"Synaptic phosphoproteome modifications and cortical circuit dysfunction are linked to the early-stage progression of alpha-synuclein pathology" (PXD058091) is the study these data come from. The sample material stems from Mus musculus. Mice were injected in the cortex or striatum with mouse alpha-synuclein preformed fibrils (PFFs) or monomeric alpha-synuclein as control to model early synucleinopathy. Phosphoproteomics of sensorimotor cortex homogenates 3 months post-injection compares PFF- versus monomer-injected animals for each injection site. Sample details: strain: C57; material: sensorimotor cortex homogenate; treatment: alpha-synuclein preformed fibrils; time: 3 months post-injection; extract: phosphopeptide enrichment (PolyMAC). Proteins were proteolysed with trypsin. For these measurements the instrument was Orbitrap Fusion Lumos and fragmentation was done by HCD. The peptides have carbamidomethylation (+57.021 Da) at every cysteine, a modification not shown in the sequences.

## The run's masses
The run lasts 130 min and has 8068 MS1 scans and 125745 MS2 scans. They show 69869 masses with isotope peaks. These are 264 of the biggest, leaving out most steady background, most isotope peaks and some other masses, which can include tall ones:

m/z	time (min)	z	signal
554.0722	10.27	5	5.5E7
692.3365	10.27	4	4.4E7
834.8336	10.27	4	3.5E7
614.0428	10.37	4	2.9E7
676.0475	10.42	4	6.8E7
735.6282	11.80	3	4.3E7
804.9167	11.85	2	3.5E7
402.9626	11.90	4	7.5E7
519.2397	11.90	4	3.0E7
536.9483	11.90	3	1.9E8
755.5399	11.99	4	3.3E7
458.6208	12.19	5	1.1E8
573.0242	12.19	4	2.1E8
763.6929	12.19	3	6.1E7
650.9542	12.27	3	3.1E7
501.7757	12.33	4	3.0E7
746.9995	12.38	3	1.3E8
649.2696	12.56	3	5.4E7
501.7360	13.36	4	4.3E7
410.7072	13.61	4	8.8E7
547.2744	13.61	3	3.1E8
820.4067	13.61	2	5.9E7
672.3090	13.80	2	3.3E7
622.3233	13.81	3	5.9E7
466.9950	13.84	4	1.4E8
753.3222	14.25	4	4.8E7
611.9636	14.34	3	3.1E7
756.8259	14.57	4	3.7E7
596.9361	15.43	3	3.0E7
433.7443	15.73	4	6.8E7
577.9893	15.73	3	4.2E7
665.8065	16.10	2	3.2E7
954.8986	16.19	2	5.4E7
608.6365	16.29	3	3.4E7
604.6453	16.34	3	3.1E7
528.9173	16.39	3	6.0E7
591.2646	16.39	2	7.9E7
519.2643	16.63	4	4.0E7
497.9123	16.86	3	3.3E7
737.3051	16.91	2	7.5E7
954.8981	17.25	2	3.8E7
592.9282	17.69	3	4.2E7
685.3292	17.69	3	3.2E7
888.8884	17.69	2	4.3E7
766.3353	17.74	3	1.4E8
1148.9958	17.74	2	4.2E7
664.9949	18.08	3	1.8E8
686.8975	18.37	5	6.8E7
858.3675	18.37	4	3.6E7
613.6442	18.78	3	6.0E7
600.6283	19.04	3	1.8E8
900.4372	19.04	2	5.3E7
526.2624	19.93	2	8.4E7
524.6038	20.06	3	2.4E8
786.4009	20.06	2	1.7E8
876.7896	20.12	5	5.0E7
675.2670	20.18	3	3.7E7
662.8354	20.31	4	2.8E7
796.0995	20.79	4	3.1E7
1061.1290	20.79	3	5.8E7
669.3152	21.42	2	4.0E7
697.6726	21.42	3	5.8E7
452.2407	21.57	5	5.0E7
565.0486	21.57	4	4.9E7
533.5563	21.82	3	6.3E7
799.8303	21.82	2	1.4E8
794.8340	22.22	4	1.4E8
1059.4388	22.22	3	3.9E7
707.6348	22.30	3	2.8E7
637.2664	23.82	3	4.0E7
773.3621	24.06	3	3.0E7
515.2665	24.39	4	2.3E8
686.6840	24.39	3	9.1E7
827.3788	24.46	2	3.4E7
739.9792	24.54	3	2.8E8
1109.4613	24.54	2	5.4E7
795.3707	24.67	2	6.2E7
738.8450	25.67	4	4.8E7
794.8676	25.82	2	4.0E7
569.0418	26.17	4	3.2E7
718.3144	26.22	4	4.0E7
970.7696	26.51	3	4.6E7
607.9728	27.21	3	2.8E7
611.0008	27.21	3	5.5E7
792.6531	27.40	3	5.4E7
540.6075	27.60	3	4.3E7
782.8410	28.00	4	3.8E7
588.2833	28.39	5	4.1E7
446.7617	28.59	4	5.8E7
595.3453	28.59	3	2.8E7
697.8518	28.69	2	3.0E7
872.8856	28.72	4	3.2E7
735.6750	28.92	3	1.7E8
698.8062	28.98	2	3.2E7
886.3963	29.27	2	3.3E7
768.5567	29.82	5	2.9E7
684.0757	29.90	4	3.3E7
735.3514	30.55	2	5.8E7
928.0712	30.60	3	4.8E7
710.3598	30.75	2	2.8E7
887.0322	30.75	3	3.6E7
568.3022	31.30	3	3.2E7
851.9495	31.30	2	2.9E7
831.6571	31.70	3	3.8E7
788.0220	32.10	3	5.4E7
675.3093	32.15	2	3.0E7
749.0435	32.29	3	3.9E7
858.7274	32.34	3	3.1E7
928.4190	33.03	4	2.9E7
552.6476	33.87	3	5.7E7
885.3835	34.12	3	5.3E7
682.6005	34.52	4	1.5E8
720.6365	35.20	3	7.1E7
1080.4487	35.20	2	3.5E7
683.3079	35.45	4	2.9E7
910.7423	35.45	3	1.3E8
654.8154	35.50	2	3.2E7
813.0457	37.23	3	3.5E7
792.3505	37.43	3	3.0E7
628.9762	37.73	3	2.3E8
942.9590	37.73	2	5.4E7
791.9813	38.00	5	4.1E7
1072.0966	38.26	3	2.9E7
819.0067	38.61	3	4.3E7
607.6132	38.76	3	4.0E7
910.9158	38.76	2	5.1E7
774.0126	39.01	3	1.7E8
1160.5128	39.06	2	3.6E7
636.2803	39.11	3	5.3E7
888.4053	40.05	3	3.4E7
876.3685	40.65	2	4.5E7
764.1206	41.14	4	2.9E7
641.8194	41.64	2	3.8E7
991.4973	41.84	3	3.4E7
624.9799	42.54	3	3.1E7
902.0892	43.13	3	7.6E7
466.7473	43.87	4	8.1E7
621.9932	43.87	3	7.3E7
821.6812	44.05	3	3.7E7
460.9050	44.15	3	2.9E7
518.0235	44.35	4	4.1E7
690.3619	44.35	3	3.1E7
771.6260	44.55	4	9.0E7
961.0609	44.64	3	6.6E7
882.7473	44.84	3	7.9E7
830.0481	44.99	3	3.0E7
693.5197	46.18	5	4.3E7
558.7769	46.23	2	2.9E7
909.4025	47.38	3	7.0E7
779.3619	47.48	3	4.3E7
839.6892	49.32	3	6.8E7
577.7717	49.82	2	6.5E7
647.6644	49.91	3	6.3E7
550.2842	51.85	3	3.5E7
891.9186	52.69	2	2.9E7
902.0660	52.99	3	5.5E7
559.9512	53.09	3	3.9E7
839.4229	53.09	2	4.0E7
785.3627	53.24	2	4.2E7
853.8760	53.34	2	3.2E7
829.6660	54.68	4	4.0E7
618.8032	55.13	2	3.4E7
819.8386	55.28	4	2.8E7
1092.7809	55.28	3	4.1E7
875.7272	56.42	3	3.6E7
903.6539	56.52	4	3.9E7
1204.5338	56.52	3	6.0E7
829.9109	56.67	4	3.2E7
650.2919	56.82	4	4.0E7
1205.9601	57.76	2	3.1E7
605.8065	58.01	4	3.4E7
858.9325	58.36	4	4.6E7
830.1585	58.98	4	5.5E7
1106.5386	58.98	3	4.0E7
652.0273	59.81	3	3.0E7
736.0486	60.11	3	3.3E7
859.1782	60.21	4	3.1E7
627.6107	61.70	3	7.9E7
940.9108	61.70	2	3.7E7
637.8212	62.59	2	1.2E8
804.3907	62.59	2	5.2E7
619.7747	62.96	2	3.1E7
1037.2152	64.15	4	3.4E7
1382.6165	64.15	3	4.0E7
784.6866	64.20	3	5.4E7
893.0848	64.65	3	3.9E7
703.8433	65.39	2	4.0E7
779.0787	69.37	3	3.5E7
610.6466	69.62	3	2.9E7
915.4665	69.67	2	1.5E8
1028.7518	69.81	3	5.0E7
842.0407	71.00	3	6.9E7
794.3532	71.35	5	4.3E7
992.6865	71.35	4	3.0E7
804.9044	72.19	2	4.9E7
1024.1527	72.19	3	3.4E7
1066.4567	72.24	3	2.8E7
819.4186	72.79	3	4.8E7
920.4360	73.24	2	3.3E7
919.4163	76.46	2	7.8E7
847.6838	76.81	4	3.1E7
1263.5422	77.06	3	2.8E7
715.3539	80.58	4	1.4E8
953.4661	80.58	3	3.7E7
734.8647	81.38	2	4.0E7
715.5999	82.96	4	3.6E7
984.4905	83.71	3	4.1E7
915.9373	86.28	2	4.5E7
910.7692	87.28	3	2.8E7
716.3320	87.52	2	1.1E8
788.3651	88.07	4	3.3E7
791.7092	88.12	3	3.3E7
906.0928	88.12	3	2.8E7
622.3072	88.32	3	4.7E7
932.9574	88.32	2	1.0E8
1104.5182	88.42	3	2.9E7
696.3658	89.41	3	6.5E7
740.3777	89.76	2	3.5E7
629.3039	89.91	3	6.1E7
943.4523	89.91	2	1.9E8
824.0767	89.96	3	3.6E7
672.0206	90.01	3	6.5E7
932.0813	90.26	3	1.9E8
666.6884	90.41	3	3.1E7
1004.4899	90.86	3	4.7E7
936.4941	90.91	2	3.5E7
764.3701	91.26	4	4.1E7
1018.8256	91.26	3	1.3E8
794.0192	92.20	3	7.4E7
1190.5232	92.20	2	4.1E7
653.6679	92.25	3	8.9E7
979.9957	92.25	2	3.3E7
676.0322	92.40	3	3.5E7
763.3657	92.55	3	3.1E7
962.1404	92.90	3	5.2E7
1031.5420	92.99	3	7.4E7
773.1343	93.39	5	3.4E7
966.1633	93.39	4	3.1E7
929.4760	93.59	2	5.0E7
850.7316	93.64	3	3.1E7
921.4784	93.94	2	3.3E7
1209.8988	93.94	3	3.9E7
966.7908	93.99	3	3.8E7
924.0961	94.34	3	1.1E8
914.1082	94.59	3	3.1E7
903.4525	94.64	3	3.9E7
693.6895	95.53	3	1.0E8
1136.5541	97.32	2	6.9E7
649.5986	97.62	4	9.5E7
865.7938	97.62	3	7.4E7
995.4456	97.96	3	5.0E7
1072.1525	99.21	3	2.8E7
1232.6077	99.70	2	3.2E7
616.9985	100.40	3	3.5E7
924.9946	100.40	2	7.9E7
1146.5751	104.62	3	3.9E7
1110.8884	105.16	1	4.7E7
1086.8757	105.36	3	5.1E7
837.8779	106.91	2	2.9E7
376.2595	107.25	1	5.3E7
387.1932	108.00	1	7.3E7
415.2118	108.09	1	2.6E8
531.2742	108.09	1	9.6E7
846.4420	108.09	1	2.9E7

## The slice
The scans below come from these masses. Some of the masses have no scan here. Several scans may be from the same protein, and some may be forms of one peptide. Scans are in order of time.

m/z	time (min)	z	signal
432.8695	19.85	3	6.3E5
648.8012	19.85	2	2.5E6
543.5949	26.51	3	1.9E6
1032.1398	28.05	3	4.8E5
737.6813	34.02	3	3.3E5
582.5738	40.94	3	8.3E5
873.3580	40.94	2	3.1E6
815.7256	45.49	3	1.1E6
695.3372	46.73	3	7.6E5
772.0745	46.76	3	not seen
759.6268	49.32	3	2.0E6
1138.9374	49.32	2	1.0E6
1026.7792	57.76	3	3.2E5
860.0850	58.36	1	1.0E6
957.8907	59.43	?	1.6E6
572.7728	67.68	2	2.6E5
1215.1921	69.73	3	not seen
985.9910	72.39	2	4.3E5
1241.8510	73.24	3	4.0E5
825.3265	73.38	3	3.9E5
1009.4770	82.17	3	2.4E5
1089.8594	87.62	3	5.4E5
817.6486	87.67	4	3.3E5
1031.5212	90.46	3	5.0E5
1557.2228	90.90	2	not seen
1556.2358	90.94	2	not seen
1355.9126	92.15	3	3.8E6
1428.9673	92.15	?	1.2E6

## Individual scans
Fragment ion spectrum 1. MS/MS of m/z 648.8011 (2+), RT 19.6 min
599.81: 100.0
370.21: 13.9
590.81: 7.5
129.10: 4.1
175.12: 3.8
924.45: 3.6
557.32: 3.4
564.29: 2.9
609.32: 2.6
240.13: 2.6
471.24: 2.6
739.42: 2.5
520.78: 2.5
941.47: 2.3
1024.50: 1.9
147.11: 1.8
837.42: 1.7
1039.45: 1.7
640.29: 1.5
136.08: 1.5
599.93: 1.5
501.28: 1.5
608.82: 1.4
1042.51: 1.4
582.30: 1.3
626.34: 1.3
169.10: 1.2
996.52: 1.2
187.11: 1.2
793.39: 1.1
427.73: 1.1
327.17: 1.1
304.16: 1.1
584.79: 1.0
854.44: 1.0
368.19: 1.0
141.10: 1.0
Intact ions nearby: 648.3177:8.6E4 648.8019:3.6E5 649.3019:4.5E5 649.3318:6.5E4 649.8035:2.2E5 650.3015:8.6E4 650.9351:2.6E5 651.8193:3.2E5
Ion assignments: y1 at 175.12, y2 at 304.16, y4 at 557.32, y8 at 1039.45, y5-H3PO4 at 626.34, y6-H3PO4 at 739.42, y6-H3PO4^2 at 370.21, y7-H3PO4 at 854.44, y7-H3PO4^2 at 427.73, y8-H3PO4 at 941.47, y8-H3PO4^2 at 471.24, y9-H3PO4^2 at 520.78, y10-H3PO4^2 at 564.29, b3-H2O at 240.13, b4-H2O at 327.17, b10-H3PO4 at 1024.50, prec-H3PO4^2 at 599.81, prec-NH3^2 at 640.29, int SV-H2O at 169.10, int SV at 187.11
Peptide call: ASVSDLS(ph)PRER 99%

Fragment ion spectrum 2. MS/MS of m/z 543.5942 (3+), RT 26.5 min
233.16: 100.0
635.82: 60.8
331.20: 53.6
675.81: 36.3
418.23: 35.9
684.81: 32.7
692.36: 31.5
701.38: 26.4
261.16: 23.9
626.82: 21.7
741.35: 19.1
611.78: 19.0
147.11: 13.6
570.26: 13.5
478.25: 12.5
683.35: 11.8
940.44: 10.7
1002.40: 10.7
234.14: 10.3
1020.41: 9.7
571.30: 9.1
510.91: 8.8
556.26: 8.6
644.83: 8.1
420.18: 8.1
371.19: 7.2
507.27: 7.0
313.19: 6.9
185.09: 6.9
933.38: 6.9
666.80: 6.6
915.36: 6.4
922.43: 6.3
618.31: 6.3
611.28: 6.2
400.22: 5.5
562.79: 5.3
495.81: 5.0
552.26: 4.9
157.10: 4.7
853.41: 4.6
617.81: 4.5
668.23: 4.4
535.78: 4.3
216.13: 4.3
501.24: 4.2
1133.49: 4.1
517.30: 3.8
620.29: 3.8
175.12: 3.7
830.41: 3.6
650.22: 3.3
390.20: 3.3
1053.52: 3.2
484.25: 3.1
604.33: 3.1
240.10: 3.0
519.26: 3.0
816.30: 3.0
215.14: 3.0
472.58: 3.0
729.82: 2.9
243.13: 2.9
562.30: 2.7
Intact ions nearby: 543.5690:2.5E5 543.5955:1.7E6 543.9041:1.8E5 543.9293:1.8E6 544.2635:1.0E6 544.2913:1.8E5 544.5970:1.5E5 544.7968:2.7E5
Ion assignments: y1 at 147.11, y2 at 234.14, y3 at 331.20, y4 at 418.23, y5 at 517.30, y6 at 604.33, y7 at 701.38, y10^2 at 556.26, y11^2 at 620.29, y12^2 at 684.81, y13^2 at 741.35, b2 at 261.16, b3 at 390.20, y2-H2O at 216.13, y3-H2O at 313.19, y3-H2O^2 at 157.10, y4-H2O at 400.22, y10-H3PO4^2 at 507.27, y11-H3PO4^2 at 571.30, y11-H2O^2 at 611.28, y11-NH3^2 at 611.78, y12-H3PO4^2 at 635.82, y12-H2O^2 at 675.81, y13-H3PO4^2 at 692.36, b7-H3PO4 at 830.41, a2 at 233.16, int PS at 185.09, int LE-CO at 215.14, int LE at 243.13, int LEQ at 371.19, int EQSR at 501.24
Peptide call: FLEQSRS(ph)PSVSPSK 65% / FLEQS(ph)RSPSVSPSK 30%

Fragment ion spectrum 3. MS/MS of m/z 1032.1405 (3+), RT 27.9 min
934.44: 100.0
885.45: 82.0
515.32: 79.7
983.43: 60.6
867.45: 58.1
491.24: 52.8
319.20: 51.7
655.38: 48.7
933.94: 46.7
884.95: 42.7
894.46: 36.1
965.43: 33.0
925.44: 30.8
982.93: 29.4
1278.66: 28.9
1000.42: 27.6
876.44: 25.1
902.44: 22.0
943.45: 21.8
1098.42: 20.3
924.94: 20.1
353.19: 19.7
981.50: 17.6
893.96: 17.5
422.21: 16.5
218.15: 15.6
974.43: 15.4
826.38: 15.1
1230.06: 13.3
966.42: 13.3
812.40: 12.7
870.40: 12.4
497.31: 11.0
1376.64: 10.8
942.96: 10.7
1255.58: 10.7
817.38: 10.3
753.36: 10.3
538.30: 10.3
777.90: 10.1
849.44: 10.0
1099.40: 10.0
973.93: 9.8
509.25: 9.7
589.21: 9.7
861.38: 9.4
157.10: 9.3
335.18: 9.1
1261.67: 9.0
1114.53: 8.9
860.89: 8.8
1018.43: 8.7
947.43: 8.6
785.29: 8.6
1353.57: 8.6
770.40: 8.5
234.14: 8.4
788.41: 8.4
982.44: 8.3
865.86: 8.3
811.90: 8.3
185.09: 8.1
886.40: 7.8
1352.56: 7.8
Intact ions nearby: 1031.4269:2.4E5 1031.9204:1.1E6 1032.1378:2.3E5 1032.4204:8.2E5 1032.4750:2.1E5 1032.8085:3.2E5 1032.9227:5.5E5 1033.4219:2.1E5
Ion assignments: y2 at 234.14, y26^2 at 1230.06, b18^2 at 870.40, b19^2 at 934.44, y20-NH3^2 at 966.42, b6-H3PO4 at 538.30, b18-H2O^2 at 861.38, b19-H3PO4^2 at 885.45, b19-H2O^2 at 925.44
Peptide call: S(ph)PVGKSPPATGSAYGSSQKEESAASGGAAYSK 45% / SPVGKS(ph)PPATGSAYGSSQKEESAASGGAAYSK 5%

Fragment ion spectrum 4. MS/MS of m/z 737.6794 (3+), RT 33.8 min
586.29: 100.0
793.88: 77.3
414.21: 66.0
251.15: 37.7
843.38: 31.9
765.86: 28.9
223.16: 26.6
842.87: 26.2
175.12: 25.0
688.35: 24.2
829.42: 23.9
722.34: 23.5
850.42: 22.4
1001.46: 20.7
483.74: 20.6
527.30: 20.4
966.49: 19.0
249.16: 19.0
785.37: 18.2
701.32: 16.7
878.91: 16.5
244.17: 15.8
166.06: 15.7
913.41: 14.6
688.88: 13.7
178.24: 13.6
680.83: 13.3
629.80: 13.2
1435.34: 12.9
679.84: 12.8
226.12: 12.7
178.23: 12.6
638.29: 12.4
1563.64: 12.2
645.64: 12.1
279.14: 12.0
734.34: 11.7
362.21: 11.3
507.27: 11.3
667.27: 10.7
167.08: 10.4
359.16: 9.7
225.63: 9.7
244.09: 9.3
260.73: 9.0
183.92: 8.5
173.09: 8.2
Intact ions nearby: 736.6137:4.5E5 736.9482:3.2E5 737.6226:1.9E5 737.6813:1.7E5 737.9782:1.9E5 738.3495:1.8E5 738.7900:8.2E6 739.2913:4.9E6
Ion assignments: y1 at 175.12, y5 at 586.29, y6 at 701.32, y7 at 829.42, y8^2 at 483.74, y14^2 at 842.87, b3 at 414.21, b4 at 527.30, y12-H3PO4^2 at 680.83, y14-H3PO4^2 at 793.88, y15-H3PO4^2 at 850.42, a2 at 249.16, int IH-CO at 223.16, int PQ at 226.12, int IH at 251.15, y14^2 13C at 843.38
Peptide call: YIHLPEES(ph)PVHKDPQGER 90%

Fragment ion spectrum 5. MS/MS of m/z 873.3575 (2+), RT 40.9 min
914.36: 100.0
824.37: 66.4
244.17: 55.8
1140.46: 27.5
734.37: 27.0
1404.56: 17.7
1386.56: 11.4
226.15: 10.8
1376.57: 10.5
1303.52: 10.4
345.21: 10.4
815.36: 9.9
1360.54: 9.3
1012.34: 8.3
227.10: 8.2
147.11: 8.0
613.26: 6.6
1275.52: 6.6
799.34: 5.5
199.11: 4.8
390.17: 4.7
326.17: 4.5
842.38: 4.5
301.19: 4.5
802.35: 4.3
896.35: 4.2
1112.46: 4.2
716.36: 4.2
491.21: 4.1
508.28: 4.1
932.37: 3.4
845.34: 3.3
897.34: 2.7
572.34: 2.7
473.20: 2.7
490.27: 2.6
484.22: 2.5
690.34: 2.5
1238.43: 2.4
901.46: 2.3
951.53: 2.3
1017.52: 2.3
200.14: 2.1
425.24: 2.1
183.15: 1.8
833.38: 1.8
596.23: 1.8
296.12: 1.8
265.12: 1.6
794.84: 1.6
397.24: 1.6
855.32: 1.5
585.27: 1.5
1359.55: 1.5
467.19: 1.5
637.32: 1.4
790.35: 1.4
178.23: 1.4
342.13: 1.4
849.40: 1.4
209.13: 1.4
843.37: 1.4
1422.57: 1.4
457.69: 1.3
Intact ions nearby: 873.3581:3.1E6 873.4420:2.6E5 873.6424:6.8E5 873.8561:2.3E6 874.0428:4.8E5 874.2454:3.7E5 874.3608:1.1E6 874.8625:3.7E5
Ion assignments: y1 at 147.11, y2 at 244.17, y3 at 345.21, y4 at 508.28, y5 at 637.32, y6 at 734.37, y7 at 849.40, b7 at 1012.34, b9 at 1238.43, y2-H2O at 226.15, y4-H2O at 490.27, y6-H2O at 716.36, b4-H3PO4 at 484.22, b5-H3PO4 at 613.26, b6-H3PO4 at 799.34, b7-H3PO4 at 914.36, b7-H3PO4^2 at 457.69, b9-H3PO4 at 1140.46, b10-H3PO4 at 1303.52, b11-H3PO4 at 1404.56, prec-H3PO4^2 at 824.37, int TP at 199.11, int PE at 227.10, int YT at 265.12, int DPE at 342.13, int PEY at 390.17, int PEYT at 491.21
Peptide call: S(ph)REEEWDPEYTPK 99%

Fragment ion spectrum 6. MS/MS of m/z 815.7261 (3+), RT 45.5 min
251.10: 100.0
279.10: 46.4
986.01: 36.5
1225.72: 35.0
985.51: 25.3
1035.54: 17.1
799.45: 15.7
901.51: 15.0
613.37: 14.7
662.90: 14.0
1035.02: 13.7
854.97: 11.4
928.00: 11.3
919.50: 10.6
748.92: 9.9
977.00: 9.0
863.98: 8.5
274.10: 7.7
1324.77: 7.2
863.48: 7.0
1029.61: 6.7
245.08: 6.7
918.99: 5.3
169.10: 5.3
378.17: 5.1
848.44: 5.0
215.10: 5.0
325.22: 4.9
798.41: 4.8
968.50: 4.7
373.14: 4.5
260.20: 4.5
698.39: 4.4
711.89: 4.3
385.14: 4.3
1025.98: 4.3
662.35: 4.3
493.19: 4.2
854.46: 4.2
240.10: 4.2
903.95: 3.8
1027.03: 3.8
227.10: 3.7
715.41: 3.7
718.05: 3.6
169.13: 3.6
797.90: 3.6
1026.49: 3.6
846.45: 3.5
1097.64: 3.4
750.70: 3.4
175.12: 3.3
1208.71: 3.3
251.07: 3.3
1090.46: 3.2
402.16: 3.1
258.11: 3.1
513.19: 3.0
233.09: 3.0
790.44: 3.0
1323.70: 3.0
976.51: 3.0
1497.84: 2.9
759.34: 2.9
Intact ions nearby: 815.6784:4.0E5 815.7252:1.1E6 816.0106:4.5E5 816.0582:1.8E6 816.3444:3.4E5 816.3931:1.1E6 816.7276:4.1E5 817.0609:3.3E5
Ion assignments: y2 at 260.20, y11 at 1323.70, y11^2 at 662.35, y12^2 at 711.89, y15^2 at 848.44, b2 at 279.10, b3 at 378.17, b4 at 493.19, y6-H3PO4 at 715.41, y8-H3PO4 at 901.51, y9-H3PO4 at 1029.61, y11-H3PO4 at 1225.72, y11-H3PO4^2 at 613.37, y12-H3PO4^2 at 662.90, y14-H3PO4^2 at 748.92, y15-H3PO4^2 at 799.45, y16-H3PO4^2 at 863.48, y16-NH3^2 at 903.95, y17-H3PO4^2 at 928.00, y18-H3PO4^2 at 985.51, y18-NH3^2 at 1025.98, a2 at 251.10, int VD at 215.10, int EQ-H2O at 240.10, int DE at 245.08, int EQ at 258.11, int TGD at 274.10, int PVK at 325.22, int DEQ at 373.14, int QTGD at 402.16, y16-H3PO4^2 13C at 863.98, y18-H3PO4^2 13C at 986.01
Peptide call: DYVDEQTGDVPVKSVS(ph)RETLK 50% / DYVDEQTGDVPVKSVSRET(ph)LK 40% / DYVDEQTGDVPVKS(ph)VSRETLK 5%

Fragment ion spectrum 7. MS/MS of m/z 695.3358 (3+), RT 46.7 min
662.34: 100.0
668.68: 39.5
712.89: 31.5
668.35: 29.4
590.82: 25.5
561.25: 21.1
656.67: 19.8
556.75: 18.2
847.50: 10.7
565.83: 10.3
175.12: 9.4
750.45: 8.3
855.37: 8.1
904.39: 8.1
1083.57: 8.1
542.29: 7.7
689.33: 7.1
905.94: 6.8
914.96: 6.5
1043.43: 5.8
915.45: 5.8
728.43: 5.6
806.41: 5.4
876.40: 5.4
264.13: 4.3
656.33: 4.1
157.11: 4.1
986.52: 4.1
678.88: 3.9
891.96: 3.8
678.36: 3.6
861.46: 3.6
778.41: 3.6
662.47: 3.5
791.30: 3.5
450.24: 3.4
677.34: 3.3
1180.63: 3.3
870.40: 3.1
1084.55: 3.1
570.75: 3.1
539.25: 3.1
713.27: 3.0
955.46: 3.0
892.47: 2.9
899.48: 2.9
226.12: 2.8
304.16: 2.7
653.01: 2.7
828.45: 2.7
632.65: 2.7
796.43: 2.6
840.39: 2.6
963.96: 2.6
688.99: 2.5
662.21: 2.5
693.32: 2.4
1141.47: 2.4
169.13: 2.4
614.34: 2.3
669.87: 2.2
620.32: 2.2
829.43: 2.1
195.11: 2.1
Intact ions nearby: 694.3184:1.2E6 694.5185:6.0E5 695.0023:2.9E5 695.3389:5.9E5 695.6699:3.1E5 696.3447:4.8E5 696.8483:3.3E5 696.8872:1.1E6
Ion assignments: y1 at 175.12, y2 at 304.16, y4 at 561.25, y16^2 at 963.96, b6 at 677.34, b8 at 861.46, b10^2 at 565.83, b11^2 at 614.34, y1-H2O at 157.11, y7-H3PO4 at 855.37, y16-H3PO4^2 at 914.96, b12-NH3^2 at 669.87, b13-H3PO4^2 at 712.89, b16-H3PO4^2 at 905.94, prec-H3PO4^3 at 662.34, prec-H2O^3 at 688.99, prec-NH3^3 at 689.33, int PQ at 226.12
Peptide call: RQSFASLALRPQS(ph)PCER with an M+1 precursor 95%
Another precursor seems to contribute: T(ph)PRDSPGIPPSAGAHQLFR, charge 3, m/z 695.34; its peaks: y7 at 828.45, y8 at 899.48, b8 at 904.39, y9 at 986.52, y10 at 1083.57, y11 at 1180.63

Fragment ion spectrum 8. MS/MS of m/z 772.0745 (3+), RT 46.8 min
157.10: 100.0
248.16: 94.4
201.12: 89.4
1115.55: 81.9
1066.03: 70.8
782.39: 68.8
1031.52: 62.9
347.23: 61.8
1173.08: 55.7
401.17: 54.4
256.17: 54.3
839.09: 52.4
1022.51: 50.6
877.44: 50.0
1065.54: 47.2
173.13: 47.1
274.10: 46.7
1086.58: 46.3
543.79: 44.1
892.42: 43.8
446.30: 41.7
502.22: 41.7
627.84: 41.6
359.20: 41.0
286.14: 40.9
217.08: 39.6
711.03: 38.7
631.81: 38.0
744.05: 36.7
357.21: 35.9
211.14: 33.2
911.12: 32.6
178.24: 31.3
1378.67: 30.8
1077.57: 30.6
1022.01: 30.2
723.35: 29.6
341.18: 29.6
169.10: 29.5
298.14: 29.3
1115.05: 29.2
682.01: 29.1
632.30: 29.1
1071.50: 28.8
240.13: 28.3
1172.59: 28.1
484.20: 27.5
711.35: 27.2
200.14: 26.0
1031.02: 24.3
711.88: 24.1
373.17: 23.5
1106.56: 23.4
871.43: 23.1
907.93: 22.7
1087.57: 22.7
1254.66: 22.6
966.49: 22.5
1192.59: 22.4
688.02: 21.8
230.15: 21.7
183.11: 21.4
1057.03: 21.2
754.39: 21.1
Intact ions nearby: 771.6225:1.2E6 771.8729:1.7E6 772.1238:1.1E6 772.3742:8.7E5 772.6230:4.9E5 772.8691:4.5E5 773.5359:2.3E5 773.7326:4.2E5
Ion assignments: y10 at 1086.58, y10^2 at 543.79, y12 at 1254.66, y12^2 at 627.84, y14^2 at 711.88, b2 at 200.14, b2-NH3 at 183.11
Peptide call: AKS(ph)ELVLAPAPAPAATHSPLHR 60%

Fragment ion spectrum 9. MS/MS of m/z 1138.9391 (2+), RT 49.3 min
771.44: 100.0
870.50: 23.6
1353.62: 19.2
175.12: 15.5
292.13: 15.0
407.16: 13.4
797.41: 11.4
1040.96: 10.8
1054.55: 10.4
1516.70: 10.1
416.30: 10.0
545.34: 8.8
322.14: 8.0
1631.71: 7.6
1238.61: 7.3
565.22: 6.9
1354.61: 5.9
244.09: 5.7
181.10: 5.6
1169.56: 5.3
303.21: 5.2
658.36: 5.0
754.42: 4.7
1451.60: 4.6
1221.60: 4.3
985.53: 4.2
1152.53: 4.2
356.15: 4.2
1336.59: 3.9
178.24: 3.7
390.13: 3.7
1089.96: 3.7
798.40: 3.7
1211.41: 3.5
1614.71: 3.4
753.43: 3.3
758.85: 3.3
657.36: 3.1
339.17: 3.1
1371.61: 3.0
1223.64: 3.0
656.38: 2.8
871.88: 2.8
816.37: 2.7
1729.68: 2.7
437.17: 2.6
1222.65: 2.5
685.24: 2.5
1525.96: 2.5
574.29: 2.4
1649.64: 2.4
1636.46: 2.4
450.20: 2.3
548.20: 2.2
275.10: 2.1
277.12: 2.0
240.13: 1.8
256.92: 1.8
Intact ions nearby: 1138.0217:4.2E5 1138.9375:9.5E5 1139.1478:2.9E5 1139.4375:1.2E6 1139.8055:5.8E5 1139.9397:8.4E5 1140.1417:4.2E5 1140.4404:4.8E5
Ion assignments: y1 at 175.12, y2 at 303.21, y3 at 416.30, y4 at 545.34, y6 at 771.44, y7 at 870.50, y8 at 985.53, y9 at 1152.53, b3 at 322.14, b4 at 450.20, b5 at 565.22, y5-H2O at 656.38, y6-H2O at 753.43, y9-H3PO4 at 1054.55, y11-H3PO4 at 1336.59, y12-H3PO4 at 1451.60, y14-H3PO4 at 1729.68, b5-NH3 at 548.20, int QD at 244.09, int YQ at 292.13, int PEE at 356.15, int YQD at 407.16
Peptide call: SAYQDYDS(ph)DS(ph)DVPEELKR 85% / SAYQDY(ph)DSDS(ph)DVPEELKR 15%

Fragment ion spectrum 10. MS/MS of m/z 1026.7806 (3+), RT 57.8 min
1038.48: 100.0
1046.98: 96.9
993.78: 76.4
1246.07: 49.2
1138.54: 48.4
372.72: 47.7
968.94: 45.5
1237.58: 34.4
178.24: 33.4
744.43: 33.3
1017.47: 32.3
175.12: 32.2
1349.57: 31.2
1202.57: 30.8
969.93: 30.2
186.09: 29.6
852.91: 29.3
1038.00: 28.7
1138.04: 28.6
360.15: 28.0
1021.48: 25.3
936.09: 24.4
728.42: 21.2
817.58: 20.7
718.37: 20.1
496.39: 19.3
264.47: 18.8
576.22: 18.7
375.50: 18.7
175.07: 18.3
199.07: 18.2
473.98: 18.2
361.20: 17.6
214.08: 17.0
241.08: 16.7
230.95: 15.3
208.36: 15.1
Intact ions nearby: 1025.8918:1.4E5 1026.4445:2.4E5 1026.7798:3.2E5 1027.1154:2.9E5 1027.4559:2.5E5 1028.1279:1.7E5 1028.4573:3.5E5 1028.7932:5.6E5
Ion assignments: y1 at 175.12, y2 at 361.20, y5 at 744.43, y5^2 at 372.72, y16^2 at 1046.98, b2 at 175.07, b4 at 360.15, b6 at 576.22, y16-H2O^2 at 1038.00, y16-NH3^2 at 1038.48, y18-H3PO4^2 at 1138.04, y19-H3PO4^2 at 1202.57, y20-H3PO4^2 at 1246.07, b3-H2O at 214.08, prec-H3PO4^3 at 993.78, int GQ at 186.09, y18-H3PO4^2 13C at 1138.54
Peptide call: SSGQESES(ph)IPEYTAEEEREDNRLWR with an M+1 precursor 80% / SSGQES(ph)ESIPEYTAEEEREDNRLWR with an M+1 precursor 5%

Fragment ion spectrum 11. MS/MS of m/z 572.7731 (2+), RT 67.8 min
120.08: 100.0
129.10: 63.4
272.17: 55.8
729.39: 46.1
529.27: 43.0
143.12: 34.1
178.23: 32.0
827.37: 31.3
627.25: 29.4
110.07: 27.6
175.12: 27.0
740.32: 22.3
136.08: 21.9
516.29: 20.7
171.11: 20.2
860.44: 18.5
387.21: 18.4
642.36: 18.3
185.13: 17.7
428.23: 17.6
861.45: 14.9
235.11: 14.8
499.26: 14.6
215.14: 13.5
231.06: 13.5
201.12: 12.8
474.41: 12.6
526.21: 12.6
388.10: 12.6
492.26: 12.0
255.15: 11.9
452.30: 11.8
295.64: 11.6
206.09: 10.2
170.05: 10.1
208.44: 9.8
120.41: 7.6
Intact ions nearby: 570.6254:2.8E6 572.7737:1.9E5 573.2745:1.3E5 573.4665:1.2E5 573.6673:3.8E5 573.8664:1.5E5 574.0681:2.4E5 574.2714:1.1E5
Ion assignments: y1 at 175.12, y2 at 272.17, y4 at 526.21, y5 at 627.25, y6 at 740.32, y7 at 827.37, b2 at 171.11, y2-NH3 at 255.15, y4-H3PO4 at 428.23, y5-H3PO4 at 529.27, y6-H3PO4 at 642.36, y7-H3PO4 at 729.39, b4-H2O at 387.21, a2 at 143.12, int SL at 201.12, int FS at 235.11, imm. F at 120.08
Peptide call: GLFSLTSS(ph)PR 90% / GLFSLTS(ph)SPR 10%

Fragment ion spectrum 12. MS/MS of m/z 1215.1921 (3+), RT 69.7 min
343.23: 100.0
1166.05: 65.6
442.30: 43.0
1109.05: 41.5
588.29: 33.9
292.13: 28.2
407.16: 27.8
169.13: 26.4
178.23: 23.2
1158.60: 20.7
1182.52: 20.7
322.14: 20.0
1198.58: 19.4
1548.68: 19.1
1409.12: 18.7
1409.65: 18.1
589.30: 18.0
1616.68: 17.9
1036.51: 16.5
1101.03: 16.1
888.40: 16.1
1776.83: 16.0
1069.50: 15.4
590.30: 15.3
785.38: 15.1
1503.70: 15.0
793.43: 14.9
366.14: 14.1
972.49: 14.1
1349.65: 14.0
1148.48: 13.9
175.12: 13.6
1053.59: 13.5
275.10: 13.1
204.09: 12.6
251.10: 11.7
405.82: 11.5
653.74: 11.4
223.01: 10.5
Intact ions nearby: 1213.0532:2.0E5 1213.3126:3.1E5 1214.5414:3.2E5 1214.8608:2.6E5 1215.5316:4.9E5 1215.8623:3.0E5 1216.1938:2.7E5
Ion assignments: y3 at 343.23, y4 at 442.30, y9 at 972.49, y12 at 1349.65, y19^2 at 1109.05, y20^2 at 1158.60, b3 at 322.14, y10-H2O at 1069.50, int YQD at 407.16
Peptide call: SAYQDYDS(ph)DSDVPEELKRDYVDEQTGDVPVK with an M+1 precursor 25% / SAYQDYDSDS(ph)DVPEELKRDYVDEQTGDVPVK with an M+1 precursor 15% / SAYQDY(ph)DSDSDVPEELKRDYVDEQTGDVPVK with an M+1 precursor 15% / S(ph)AYQDYDSDSDVPEELKRDYVDEQTGDVPVK with an M+1 precursor 5%

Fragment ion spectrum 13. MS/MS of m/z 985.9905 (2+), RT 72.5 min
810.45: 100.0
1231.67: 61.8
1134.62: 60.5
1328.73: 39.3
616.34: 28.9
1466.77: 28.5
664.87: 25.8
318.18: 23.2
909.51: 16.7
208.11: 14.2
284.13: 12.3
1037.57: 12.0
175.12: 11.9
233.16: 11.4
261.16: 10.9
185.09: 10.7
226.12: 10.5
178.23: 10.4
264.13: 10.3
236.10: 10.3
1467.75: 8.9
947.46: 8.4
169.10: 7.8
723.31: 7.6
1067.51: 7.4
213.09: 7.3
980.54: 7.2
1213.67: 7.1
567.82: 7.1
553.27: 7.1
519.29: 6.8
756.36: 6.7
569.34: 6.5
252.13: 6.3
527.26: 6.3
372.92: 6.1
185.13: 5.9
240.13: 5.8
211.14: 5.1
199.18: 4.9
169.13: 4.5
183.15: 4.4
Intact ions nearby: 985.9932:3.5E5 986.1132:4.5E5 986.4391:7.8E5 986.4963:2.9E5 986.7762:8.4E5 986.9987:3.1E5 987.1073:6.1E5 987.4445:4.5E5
Ion assignments: y1 at 175.12, y5 at 569.34, y8 at 810.45, y9 at 909.51, y10 at 980.54, y11 at 1037.57, y11^2 at 519.29, y12 at 1134.62, y12^2 at 567.82, y13 at 1231.67, y13^2 at 616.34, y14 at 1328.73, y14^2 at 664.87, b2 at 261.16, b3 at 318.18, y13-H2O at 1213.67, a2 at 233.16, int PS at 185.09, int PGA at 226.12, int PPG at 252.13
Peptide call: LFGASS(ph)PPPGAVPSGPPLSR 75% / LFGAS(ph)SPPPGAVPSGPPLSR 20%

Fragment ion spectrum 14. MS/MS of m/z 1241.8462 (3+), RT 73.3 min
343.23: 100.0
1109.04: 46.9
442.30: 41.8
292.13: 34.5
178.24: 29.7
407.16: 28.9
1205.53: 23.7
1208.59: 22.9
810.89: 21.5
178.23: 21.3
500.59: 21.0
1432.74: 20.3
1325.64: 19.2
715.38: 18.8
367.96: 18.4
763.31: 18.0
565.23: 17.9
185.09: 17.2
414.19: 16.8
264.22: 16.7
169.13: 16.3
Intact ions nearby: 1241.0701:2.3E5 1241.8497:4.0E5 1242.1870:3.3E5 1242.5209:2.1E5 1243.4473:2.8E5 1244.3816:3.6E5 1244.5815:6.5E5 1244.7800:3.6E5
Ion assignments: y3 at 343.23, y4 at 442.30, y14^2 at 810.89, y19^2 at 1109.04, b5 at 565.23, int YQD at 407.16
Peptide call: SAYQDYDS(ph)DS(ph)DVPEELKRDYVDEQTGDVPVK with an M+1 precursor 20% / SAYQDY(ph)DSDS(ph)DVPEELKRDYVDEQTGDVPVK with an M+1 precursor 5% / SAYQDY(ph)DS(ph)DSDVPEELKRDYVDEQTGDVPVK with an M+1 precursor 5% / S(ph)AYQDYDSDS(ph)DVPEELKRDYVDEQTGDVPVK with an M+1 precursor 5%

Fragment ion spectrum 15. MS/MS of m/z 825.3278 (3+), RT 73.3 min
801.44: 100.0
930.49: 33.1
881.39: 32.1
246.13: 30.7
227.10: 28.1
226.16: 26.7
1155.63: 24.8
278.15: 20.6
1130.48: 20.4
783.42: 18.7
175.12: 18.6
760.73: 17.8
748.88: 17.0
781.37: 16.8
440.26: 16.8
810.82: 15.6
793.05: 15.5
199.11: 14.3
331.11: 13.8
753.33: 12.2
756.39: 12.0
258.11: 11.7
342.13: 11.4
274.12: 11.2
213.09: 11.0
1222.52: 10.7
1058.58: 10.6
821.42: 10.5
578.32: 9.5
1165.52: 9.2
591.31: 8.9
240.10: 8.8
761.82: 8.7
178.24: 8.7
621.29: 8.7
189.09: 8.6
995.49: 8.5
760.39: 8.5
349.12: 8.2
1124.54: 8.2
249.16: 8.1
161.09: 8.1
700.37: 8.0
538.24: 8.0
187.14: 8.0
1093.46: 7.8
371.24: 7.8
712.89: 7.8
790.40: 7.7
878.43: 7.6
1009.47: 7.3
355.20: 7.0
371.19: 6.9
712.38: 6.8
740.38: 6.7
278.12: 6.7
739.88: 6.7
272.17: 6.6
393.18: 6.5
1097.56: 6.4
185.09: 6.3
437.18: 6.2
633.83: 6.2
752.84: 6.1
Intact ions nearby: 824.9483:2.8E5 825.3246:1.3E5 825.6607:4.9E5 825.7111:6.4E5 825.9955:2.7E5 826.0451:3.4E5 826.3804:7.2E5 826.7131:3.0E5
Ion assignments: y2 at 278.15, y3 at 393.18, y5 at 621.29, y7 at 878.43, y8 at 1009.47, y13^2 at 810.82, b2 at 189.09, b3 at 349.12, y10-H3PO4 at 1165.52, y13-H3PO4^2 at 761.82, b3-H2O at 331.11, a2 at 161.09
Peptide call: TSCLYNDPEMS(ph)SMEKDIDMK 50% / TSCLYNDPEMSS(ph)MEKDIDMK 40%

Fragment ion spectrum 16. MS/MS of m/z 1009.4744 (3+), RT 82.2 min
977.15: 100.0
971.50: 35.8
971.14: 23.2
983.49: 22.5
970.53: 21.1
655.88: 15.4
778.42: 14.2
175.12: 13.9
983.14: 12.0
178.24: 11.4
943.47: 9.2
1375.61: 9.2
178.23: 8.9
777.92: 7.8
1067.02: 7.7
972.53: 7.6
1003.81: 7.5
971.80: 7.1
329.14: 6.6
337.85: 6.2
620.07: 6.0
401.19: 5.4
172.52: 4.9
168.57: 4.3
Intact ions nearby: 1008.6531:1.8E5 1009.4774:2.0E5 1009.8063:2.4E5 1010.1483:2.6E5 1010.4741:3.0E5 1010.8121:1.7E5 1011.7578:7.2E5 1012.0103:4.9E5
Ion assignments: y1 at 175.12, y9 at 970.53, y12^2 at 655.88, y14^2 at 777.92, b3 at 329.14, y17-H3PO4^2 at 943.47, prec-NH3^3 at 1003.81
Peptide call: EAQVNVRMDS(ph)FDEDLARPSGLLAQER 60%

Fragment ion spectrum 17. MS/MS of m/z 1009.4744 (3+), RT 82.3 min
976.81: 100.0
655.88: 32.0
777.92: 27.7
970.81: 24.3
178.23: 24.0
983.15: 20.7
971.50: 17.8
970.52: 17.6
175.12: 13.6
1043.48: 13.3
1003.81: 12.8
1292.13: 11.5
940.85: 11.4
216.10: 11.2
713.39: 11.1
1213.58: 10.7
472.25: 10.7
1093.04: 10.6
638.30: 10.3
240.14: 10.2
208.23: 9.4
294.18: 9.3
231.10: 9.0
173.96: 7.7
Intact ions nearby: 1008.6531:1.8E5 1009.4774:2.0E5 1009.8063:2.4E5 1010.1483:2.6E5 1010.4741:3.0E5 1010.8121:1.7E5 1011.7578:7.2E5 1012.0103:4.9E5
Ion assignments: y1 at 175.12, y9 at 970.52, y12^2 at 655.88, y13^2 at 713.39, y14^2 at 777.92, prec-H3PO4^3 at 976.81
Peptide call: EAQVNVRMDS(ph)FDEDLARPSGLLAQER 90%

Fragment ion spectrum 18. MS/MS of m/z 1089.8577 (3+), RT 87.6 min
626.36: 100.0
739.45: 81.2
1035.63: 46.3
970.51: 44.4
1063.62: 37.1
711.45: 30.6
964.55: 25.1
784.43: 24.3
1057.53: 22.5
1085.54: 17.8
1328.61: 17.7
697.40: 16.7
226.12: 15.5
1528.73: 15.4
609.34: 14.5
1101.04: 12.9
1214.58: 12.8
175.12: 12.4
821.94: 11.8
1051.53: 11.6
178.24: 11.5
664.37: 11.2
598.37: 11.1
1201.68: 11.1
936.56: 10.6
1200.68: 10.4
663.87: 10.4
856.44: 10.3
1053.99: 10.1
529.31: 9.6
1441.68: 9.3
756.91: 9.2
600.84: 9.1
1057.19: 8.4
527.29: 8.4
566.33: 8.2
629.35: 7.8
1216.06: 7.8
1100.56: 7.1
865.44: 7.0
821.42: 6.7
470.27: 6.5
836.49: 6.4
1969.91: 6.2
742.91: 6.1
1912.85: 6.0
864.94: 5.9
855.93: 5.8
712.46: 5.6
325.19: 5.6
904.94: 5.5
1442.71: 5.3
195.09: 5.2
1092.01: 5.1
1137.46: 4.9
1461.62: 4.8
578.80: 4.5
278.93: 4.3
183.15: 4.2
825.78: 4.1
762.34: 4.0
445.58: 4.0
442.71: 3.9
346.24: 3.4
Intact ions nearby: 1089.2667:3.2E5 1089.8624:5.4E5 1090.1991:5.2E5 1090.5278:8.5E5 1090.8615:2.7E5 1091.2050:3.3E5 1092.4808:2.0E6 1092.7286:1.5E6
Ion assignments: y1 at 175.12, y5 at 529.31, y7 at 697.40, y8 at 784.43, y9 at 970.51, y10 at 1085.54, y11 at 1214.58, y12 at 1328.61, y14 at 1528.73, b4 at 470.27, b5 at 527.29, b6 at 626.36, b7 at 739.45, b8 at 836.49, b9 at 964.55, b10 at 1063.62, b11 at 1200.68, b11^2 at 600.84, b12^2 at 629.35, b19^2 at 1092.01, y17-H3PO4 at 1912.85, y18-H3PO4 at 1969.91, y19-H3PO4^2 at 1053.99, y22-H3PO4^2 at 1216.06, y27-H3PO4^2 at 1442.71, b6-NH3 at 609.34, b13-H3PO4^2 at 663.87, b14-H3PO4^2 at 756.91, b15-H3PO4^2 at 821.42, b16-H3PO4^2 at 864.94, a7 at 711.45, a9 at 936.56, a10 at 1035.63, prec-H3PO4^3 at 1057.19, int HG at 195.09, int PQ at 226.12, int PQV at 325.19, b13-H3PO4^2 13C at 664.37, b16-H3PO4^2 13C at 865.44, prec-H3PO4^3 13C at 1057.53, b11 13C at 1201.68
Peptide call: RELAGVLPQVHGS(ph)WESLNEDWSAPPASVR 99%

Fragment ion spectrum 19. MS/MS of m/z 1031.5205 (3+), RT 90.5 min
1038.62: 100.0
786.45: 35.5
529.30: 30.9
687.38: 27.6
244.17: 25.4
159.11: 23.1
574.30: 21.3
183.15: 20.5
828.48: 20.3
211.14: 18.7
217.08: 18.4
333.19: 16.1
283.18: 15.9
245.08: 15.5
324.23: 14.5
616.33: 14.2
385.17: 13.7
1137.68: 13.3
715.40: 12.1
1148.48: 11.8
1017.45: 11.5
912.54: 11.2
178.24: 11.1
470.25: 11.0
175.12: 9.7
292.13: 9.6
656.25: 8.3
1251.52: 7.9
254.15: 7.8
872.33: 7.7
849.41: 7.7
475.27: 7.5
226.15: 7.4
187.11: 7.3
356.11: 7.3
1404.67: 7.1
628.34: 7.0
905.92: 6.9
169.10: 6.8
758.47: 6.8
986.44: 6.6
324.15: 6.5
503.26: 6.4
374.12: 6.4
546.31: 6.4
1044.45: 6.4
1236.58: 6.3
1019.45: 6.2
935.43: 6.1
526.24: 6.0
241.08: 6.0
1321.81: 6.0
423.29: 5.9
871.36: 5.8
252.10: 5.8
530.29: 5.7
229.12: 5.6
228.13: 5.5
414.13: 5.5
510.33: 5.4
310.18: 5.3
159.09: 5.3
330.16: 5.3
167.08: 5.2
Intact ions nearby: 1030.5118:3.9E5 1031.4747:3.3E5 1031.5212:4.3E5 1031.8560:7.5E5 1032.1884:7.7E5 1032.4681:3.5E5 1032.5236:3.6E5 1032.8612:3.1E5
Ion assignments: y2 at 244.17, y5 at 529.30, y6 at 616.33, y7 at 715.40, y8 at 828.48, y10 at 1038.62, y11 at 1137.68, y13 at 1321.81, y18^2 at 912.54, b2 at 187.11, y2-H2O at 226.15, b2-H2O at 169.10, b4-H3PO4 at 385.17, b19-NH3^2 at 1019.45, a2 at 159.11, int PGK at 283.18, int GYA at 292.13, int PII at 324.23, int PGKGY at 503.26, int PGKGYA at 574.30
Peptide call: SVS(ph)EINSDDELPGKGYALVPIIVSPSTPK 40% / SVSEINS(ph)DDELPGKGYALVPIIVSPSTPK 30% / S(ph)VSEINSDDELPGKGYALVPIIVSPSTPK 15%

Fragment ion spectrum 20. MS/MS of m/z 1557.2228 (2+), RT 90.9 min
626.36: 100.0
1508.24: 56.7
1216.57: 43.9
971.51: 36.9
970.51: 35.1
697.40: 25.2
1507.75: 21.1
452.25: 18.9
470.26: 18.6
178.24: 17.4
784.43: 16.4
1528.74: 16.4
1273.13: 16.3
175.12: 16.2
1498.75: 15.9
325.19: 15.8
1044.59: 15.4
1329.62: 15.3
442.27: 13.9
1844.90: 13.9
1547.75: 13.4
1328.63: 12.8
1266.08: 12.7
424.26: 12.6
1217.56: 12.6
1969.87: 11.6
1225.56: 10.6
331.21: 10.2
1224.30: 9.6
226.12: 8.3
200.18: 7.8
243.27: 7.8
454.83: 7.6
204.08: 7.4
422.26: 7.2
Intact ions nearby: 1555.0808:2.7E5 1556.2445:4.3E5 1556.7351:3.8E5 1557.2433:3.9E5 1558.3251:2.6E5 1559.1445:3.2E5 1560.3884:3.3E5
Ion assignments: y1 at 175.12, y6 at 626.36, y7 at 697.40, y8 at 784.43, y9 at 970.51, y12 at 1328.63, y14 at 1528.74, b5 at 470.26, y22-H3PO4^2 at 1216.57, b5-H2O at 452.25, a5 at 442.27, prec-H3PO4^2 at 1507.75, y9 13C at 971.51, prec-H3PO4^2 13C at 1508.24
Peptide call: ELAGVLPQ(deam)VHGS(ph)WESLNEDWSAPPASVR with an M+1 precursor 50% / ELAGVLPQVHGS(ph)WESLNEDWSAPPASVR with an M+2 precursor 30% / ELAGVLPQVHGS(ph)WESLN(deam)EDWSAPPASVR with an M+1 precursor 5%

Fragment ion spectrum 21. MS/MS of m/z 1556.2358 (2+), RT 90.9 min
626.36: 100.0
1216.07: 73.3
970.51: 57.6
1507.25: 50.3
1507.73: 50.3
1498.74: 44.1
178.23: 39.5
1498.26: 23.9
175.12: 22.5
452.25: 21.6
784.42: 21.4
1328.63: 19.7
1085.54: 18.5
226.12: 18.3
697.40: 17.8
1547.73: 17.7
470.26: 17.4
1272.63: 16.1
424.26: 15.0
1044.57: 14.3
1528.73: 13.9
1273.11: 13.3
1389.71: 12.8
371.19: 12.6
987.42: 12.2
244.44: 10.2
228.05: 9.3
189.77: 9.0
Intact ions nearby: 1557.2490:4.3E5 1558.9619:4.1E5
Compared with scan 18, this peptide measures about 156.09 Da lighter. The peaks in common include scan 18's y1, y7, y8, y9, y10, y12 and y14. Shifted by that mass: that scan's b5 to 371.19 (b4 here), b6 to 470.26 (b5 here).
Ion assignments: y1 at 175.12, y6 at 626.36, y7 at 697.40, y8 at 784.42, y9 at 970.51, y10 at 1085.54, y12 at 1328.63, y14 at 1528.73, b4 at 371.19, b5 at 470.26, y22-H3PO4^2 at 1216.07, b5-H2O at 452.25, prec-H3PO4^2 at 1507.25, prec-NH3^2 at 1547.73, int PQ at 226.12
Peptide call: ELAGVLPQVHGS(ph)WESLNEDWSAPPASVR 85%

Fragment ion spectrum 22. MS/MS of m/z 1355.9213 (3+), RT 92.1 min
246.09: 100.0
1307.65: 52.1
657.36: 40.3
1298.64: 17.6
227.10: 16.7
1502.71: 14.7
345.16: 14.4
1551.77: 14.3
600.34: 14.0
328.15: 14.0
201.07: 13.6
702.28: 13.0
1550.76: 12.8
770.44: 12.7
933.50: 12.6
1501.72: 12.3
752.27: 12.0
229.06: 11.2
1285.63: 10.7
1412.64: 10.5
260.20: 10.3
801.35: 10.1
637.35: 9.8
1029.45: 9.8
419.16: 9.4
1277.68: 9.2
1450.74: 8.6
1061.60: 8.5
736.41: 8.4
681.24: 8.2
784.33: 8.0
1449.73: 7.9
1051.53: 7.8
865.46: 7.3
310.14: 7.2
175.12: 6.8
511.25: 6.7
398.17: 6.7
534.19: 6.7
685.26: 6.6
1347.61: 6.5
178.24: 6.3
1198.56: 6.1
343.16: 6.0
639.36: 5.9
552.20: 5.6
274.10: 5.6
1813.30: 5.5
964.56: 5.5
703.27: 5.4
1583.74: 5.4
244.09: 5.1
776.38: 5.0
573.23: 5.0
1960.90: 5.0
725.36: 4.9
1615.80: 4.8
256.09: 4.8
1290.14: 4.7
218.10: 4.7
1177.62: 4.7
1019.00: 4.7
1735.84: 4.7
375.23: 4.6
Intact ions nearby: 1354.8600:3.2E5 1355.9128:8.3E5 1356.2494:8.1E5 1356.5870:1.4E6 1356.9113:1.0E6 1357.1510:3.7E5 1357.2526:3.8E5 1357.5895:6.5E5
Ion assignments: y2 at 260.20, y3 at 375.23, y5 at 600.34, y6 at 657.36, y7 at 770.44, y8 at 933.50, y9 at 1061.60, y11 at 1277.68, y13 at 1449.73, y13^2 at 725.36, y14 at 1550.76, b2 at 246.09, b3 at 345.16, b6 at 752.27, y6-H2O at 639.36, y26-NH3^2 at 1412.64, b2-NH3 at 229.06, a2 at 218.10, int PE at 227.10, int NE at 244.09, int TGD-H2O at 256.09, int TGD at 274.10, int NEV at 343.16, int GPQD at 398.17, y13 13C at 1450.74, y14 13C at 1551.77
Peptide call: MNVPET(ph)MNEVLDMSDDEGEDAITGDTDKYLGPQDLK 55% / MNVPETMNEVLDMS(ph)DDEGEDAITGDTDKYLGPQDLK 30%

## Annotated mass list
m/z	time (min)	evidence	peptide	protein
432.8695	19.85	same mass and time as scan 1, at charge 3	ASVSDLS(ph)PRER	Thrap3
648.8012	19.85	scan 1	ASVSDLS(ph)PRER	Thrap3
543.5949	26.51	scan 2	FLEQSRS(ph)PSVSPSK (site uncertain)	Vps50
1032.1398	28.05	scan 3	S(ph)PVGKSPPATGSAYGSSQKEESAASGGAAYSK (only a guess)	Thrap3, if the peptide is right
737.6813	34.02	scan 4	YIHLPEES(ph)PVHKDPQGER	Epb41l1
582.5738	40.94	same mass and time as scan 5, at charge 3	S(ph)REEEWDPEYTPK	Thrap3
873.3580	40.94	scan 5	S(ph)REEEWDPEYTPK	Thrap3
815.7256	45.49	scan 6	DYVDEQTGDVPVKSVS(ph)RETLK (site uncertain)	Vps50
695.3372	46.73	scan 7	RQSFASLALRPQS(ph)PCER with an M+1 precursor	Ank3
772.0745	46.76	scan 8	AKS(ph)ELVLAPAPAPAATHSPLHR (uncertain)	Sphk2, if the peptide is right
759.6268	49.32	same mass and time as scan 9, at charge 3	SAYQDYDS(ph)DS(ph)DVPEELKR (site uncertain)	Vps50
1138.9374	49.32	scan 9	SAYQDYDS(ph)DS(ph)DVPEELKR (site uncertain)	Vps50
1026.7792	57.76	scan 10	SSGQESES(ph)IPEYTAEEEREDNRLWR with an M+1 precursor (site uncertain)	Prune2
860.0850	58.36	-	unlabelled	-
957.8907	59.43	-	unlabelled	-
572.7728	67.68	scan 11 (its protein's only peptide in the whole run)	GLFSLTSS(ph)PR (site uncertain)	Cadm1 (rests on one peptide)
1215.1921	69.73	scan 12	SAYQDYDS(ph)DSDVPEELKRDYVDEQTGDVPVK with an M+1 precursor (only a guess)	Vps50, if the peptide is right
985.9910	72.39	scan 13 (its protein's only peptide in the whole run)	LFGASS(ph)PPPGAVPSGPPLSR (site uncertain)	Tmem151a (rests on one peptide)
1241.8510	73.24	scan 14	SAYQDYDS(ph)DS(ph)DVPEELKRDYVDEQTGDVPVK with an M+1 precursor (only a guess)	Vps50, if the peptide is right
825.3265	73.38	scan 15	TSCLYNDPEMS(ph)SMEKDIDMK (site uncertain)	Prune2
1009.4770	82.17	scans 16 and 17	EAQVNVRMDS(ph)FDEDLARPSGLLAQER	Thrap3
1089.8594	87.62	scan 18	RELAGVLPQVHGS(ph)WESLNEDWSAPPASVR	Cdc42ep1
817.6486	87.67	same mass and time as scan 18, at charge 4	RELAGVLPQVHGS(ph)WESLNEDWSAPPASVR	Cdc42ep1
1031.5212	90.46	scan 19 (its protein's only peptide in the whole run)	SVS(ph)EINSDDELPGKGYALVPIIVSPSTPK (site uncertain)	Tmf1 (rests on one peptide)
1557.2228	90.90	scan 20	ELAGVLPQ(deam)VHGS(ph)WESLNEDWSAPPASVR with an M+1 precursor (uncertain)	Cdc42ep1
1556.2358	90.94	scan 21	ELAGVLPQVHGS(ph)WESLNEDWSAPPASVR	Cdc42ep1
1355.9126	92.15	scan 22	MNVPET(ph)MNEVLDMSDDEGEDAITGDTDKYLGPQDLK (site uncertain)	Ank3
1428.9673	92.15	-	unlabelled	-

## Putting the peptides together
- Scans 1, 5 and 17: 3 peptides of Thyroid hormone receptor-associated protein 3 (Thrap3, Q569Z6). These scans cover residues 237-247, 563-588 and 860-872 of its 951 residues. Scans 3 and 16 may belong here too.
- Scans 2, 6 and 9: 3 peptides of Syndetin (Vps50, Q8CI71). These scans cover residues 488-501 and 552-590 of its 964 residues. Scans 12 and 14 may belong here too.
- Scans 7 and 22: 2 peptides of Ankyrin 3, epithelial (Ank3, S4R1S2). These scans cover residues 817-852 and 1409-1425 of its 1807 residues.
- Scans 10 and 15: 2 peptides of Protein prune homolog 2 (Prune2, Q52KR3). These scans cover residues 2843-2867 and 3060-3079 of its 3084 residues.
- Scans 18, 20 and 21: 2 peptides of CDC42 effector protein 1 (Cdc42ep1, A0A0R4J0S1). These scans cover residues 356-384 of its 409 residues.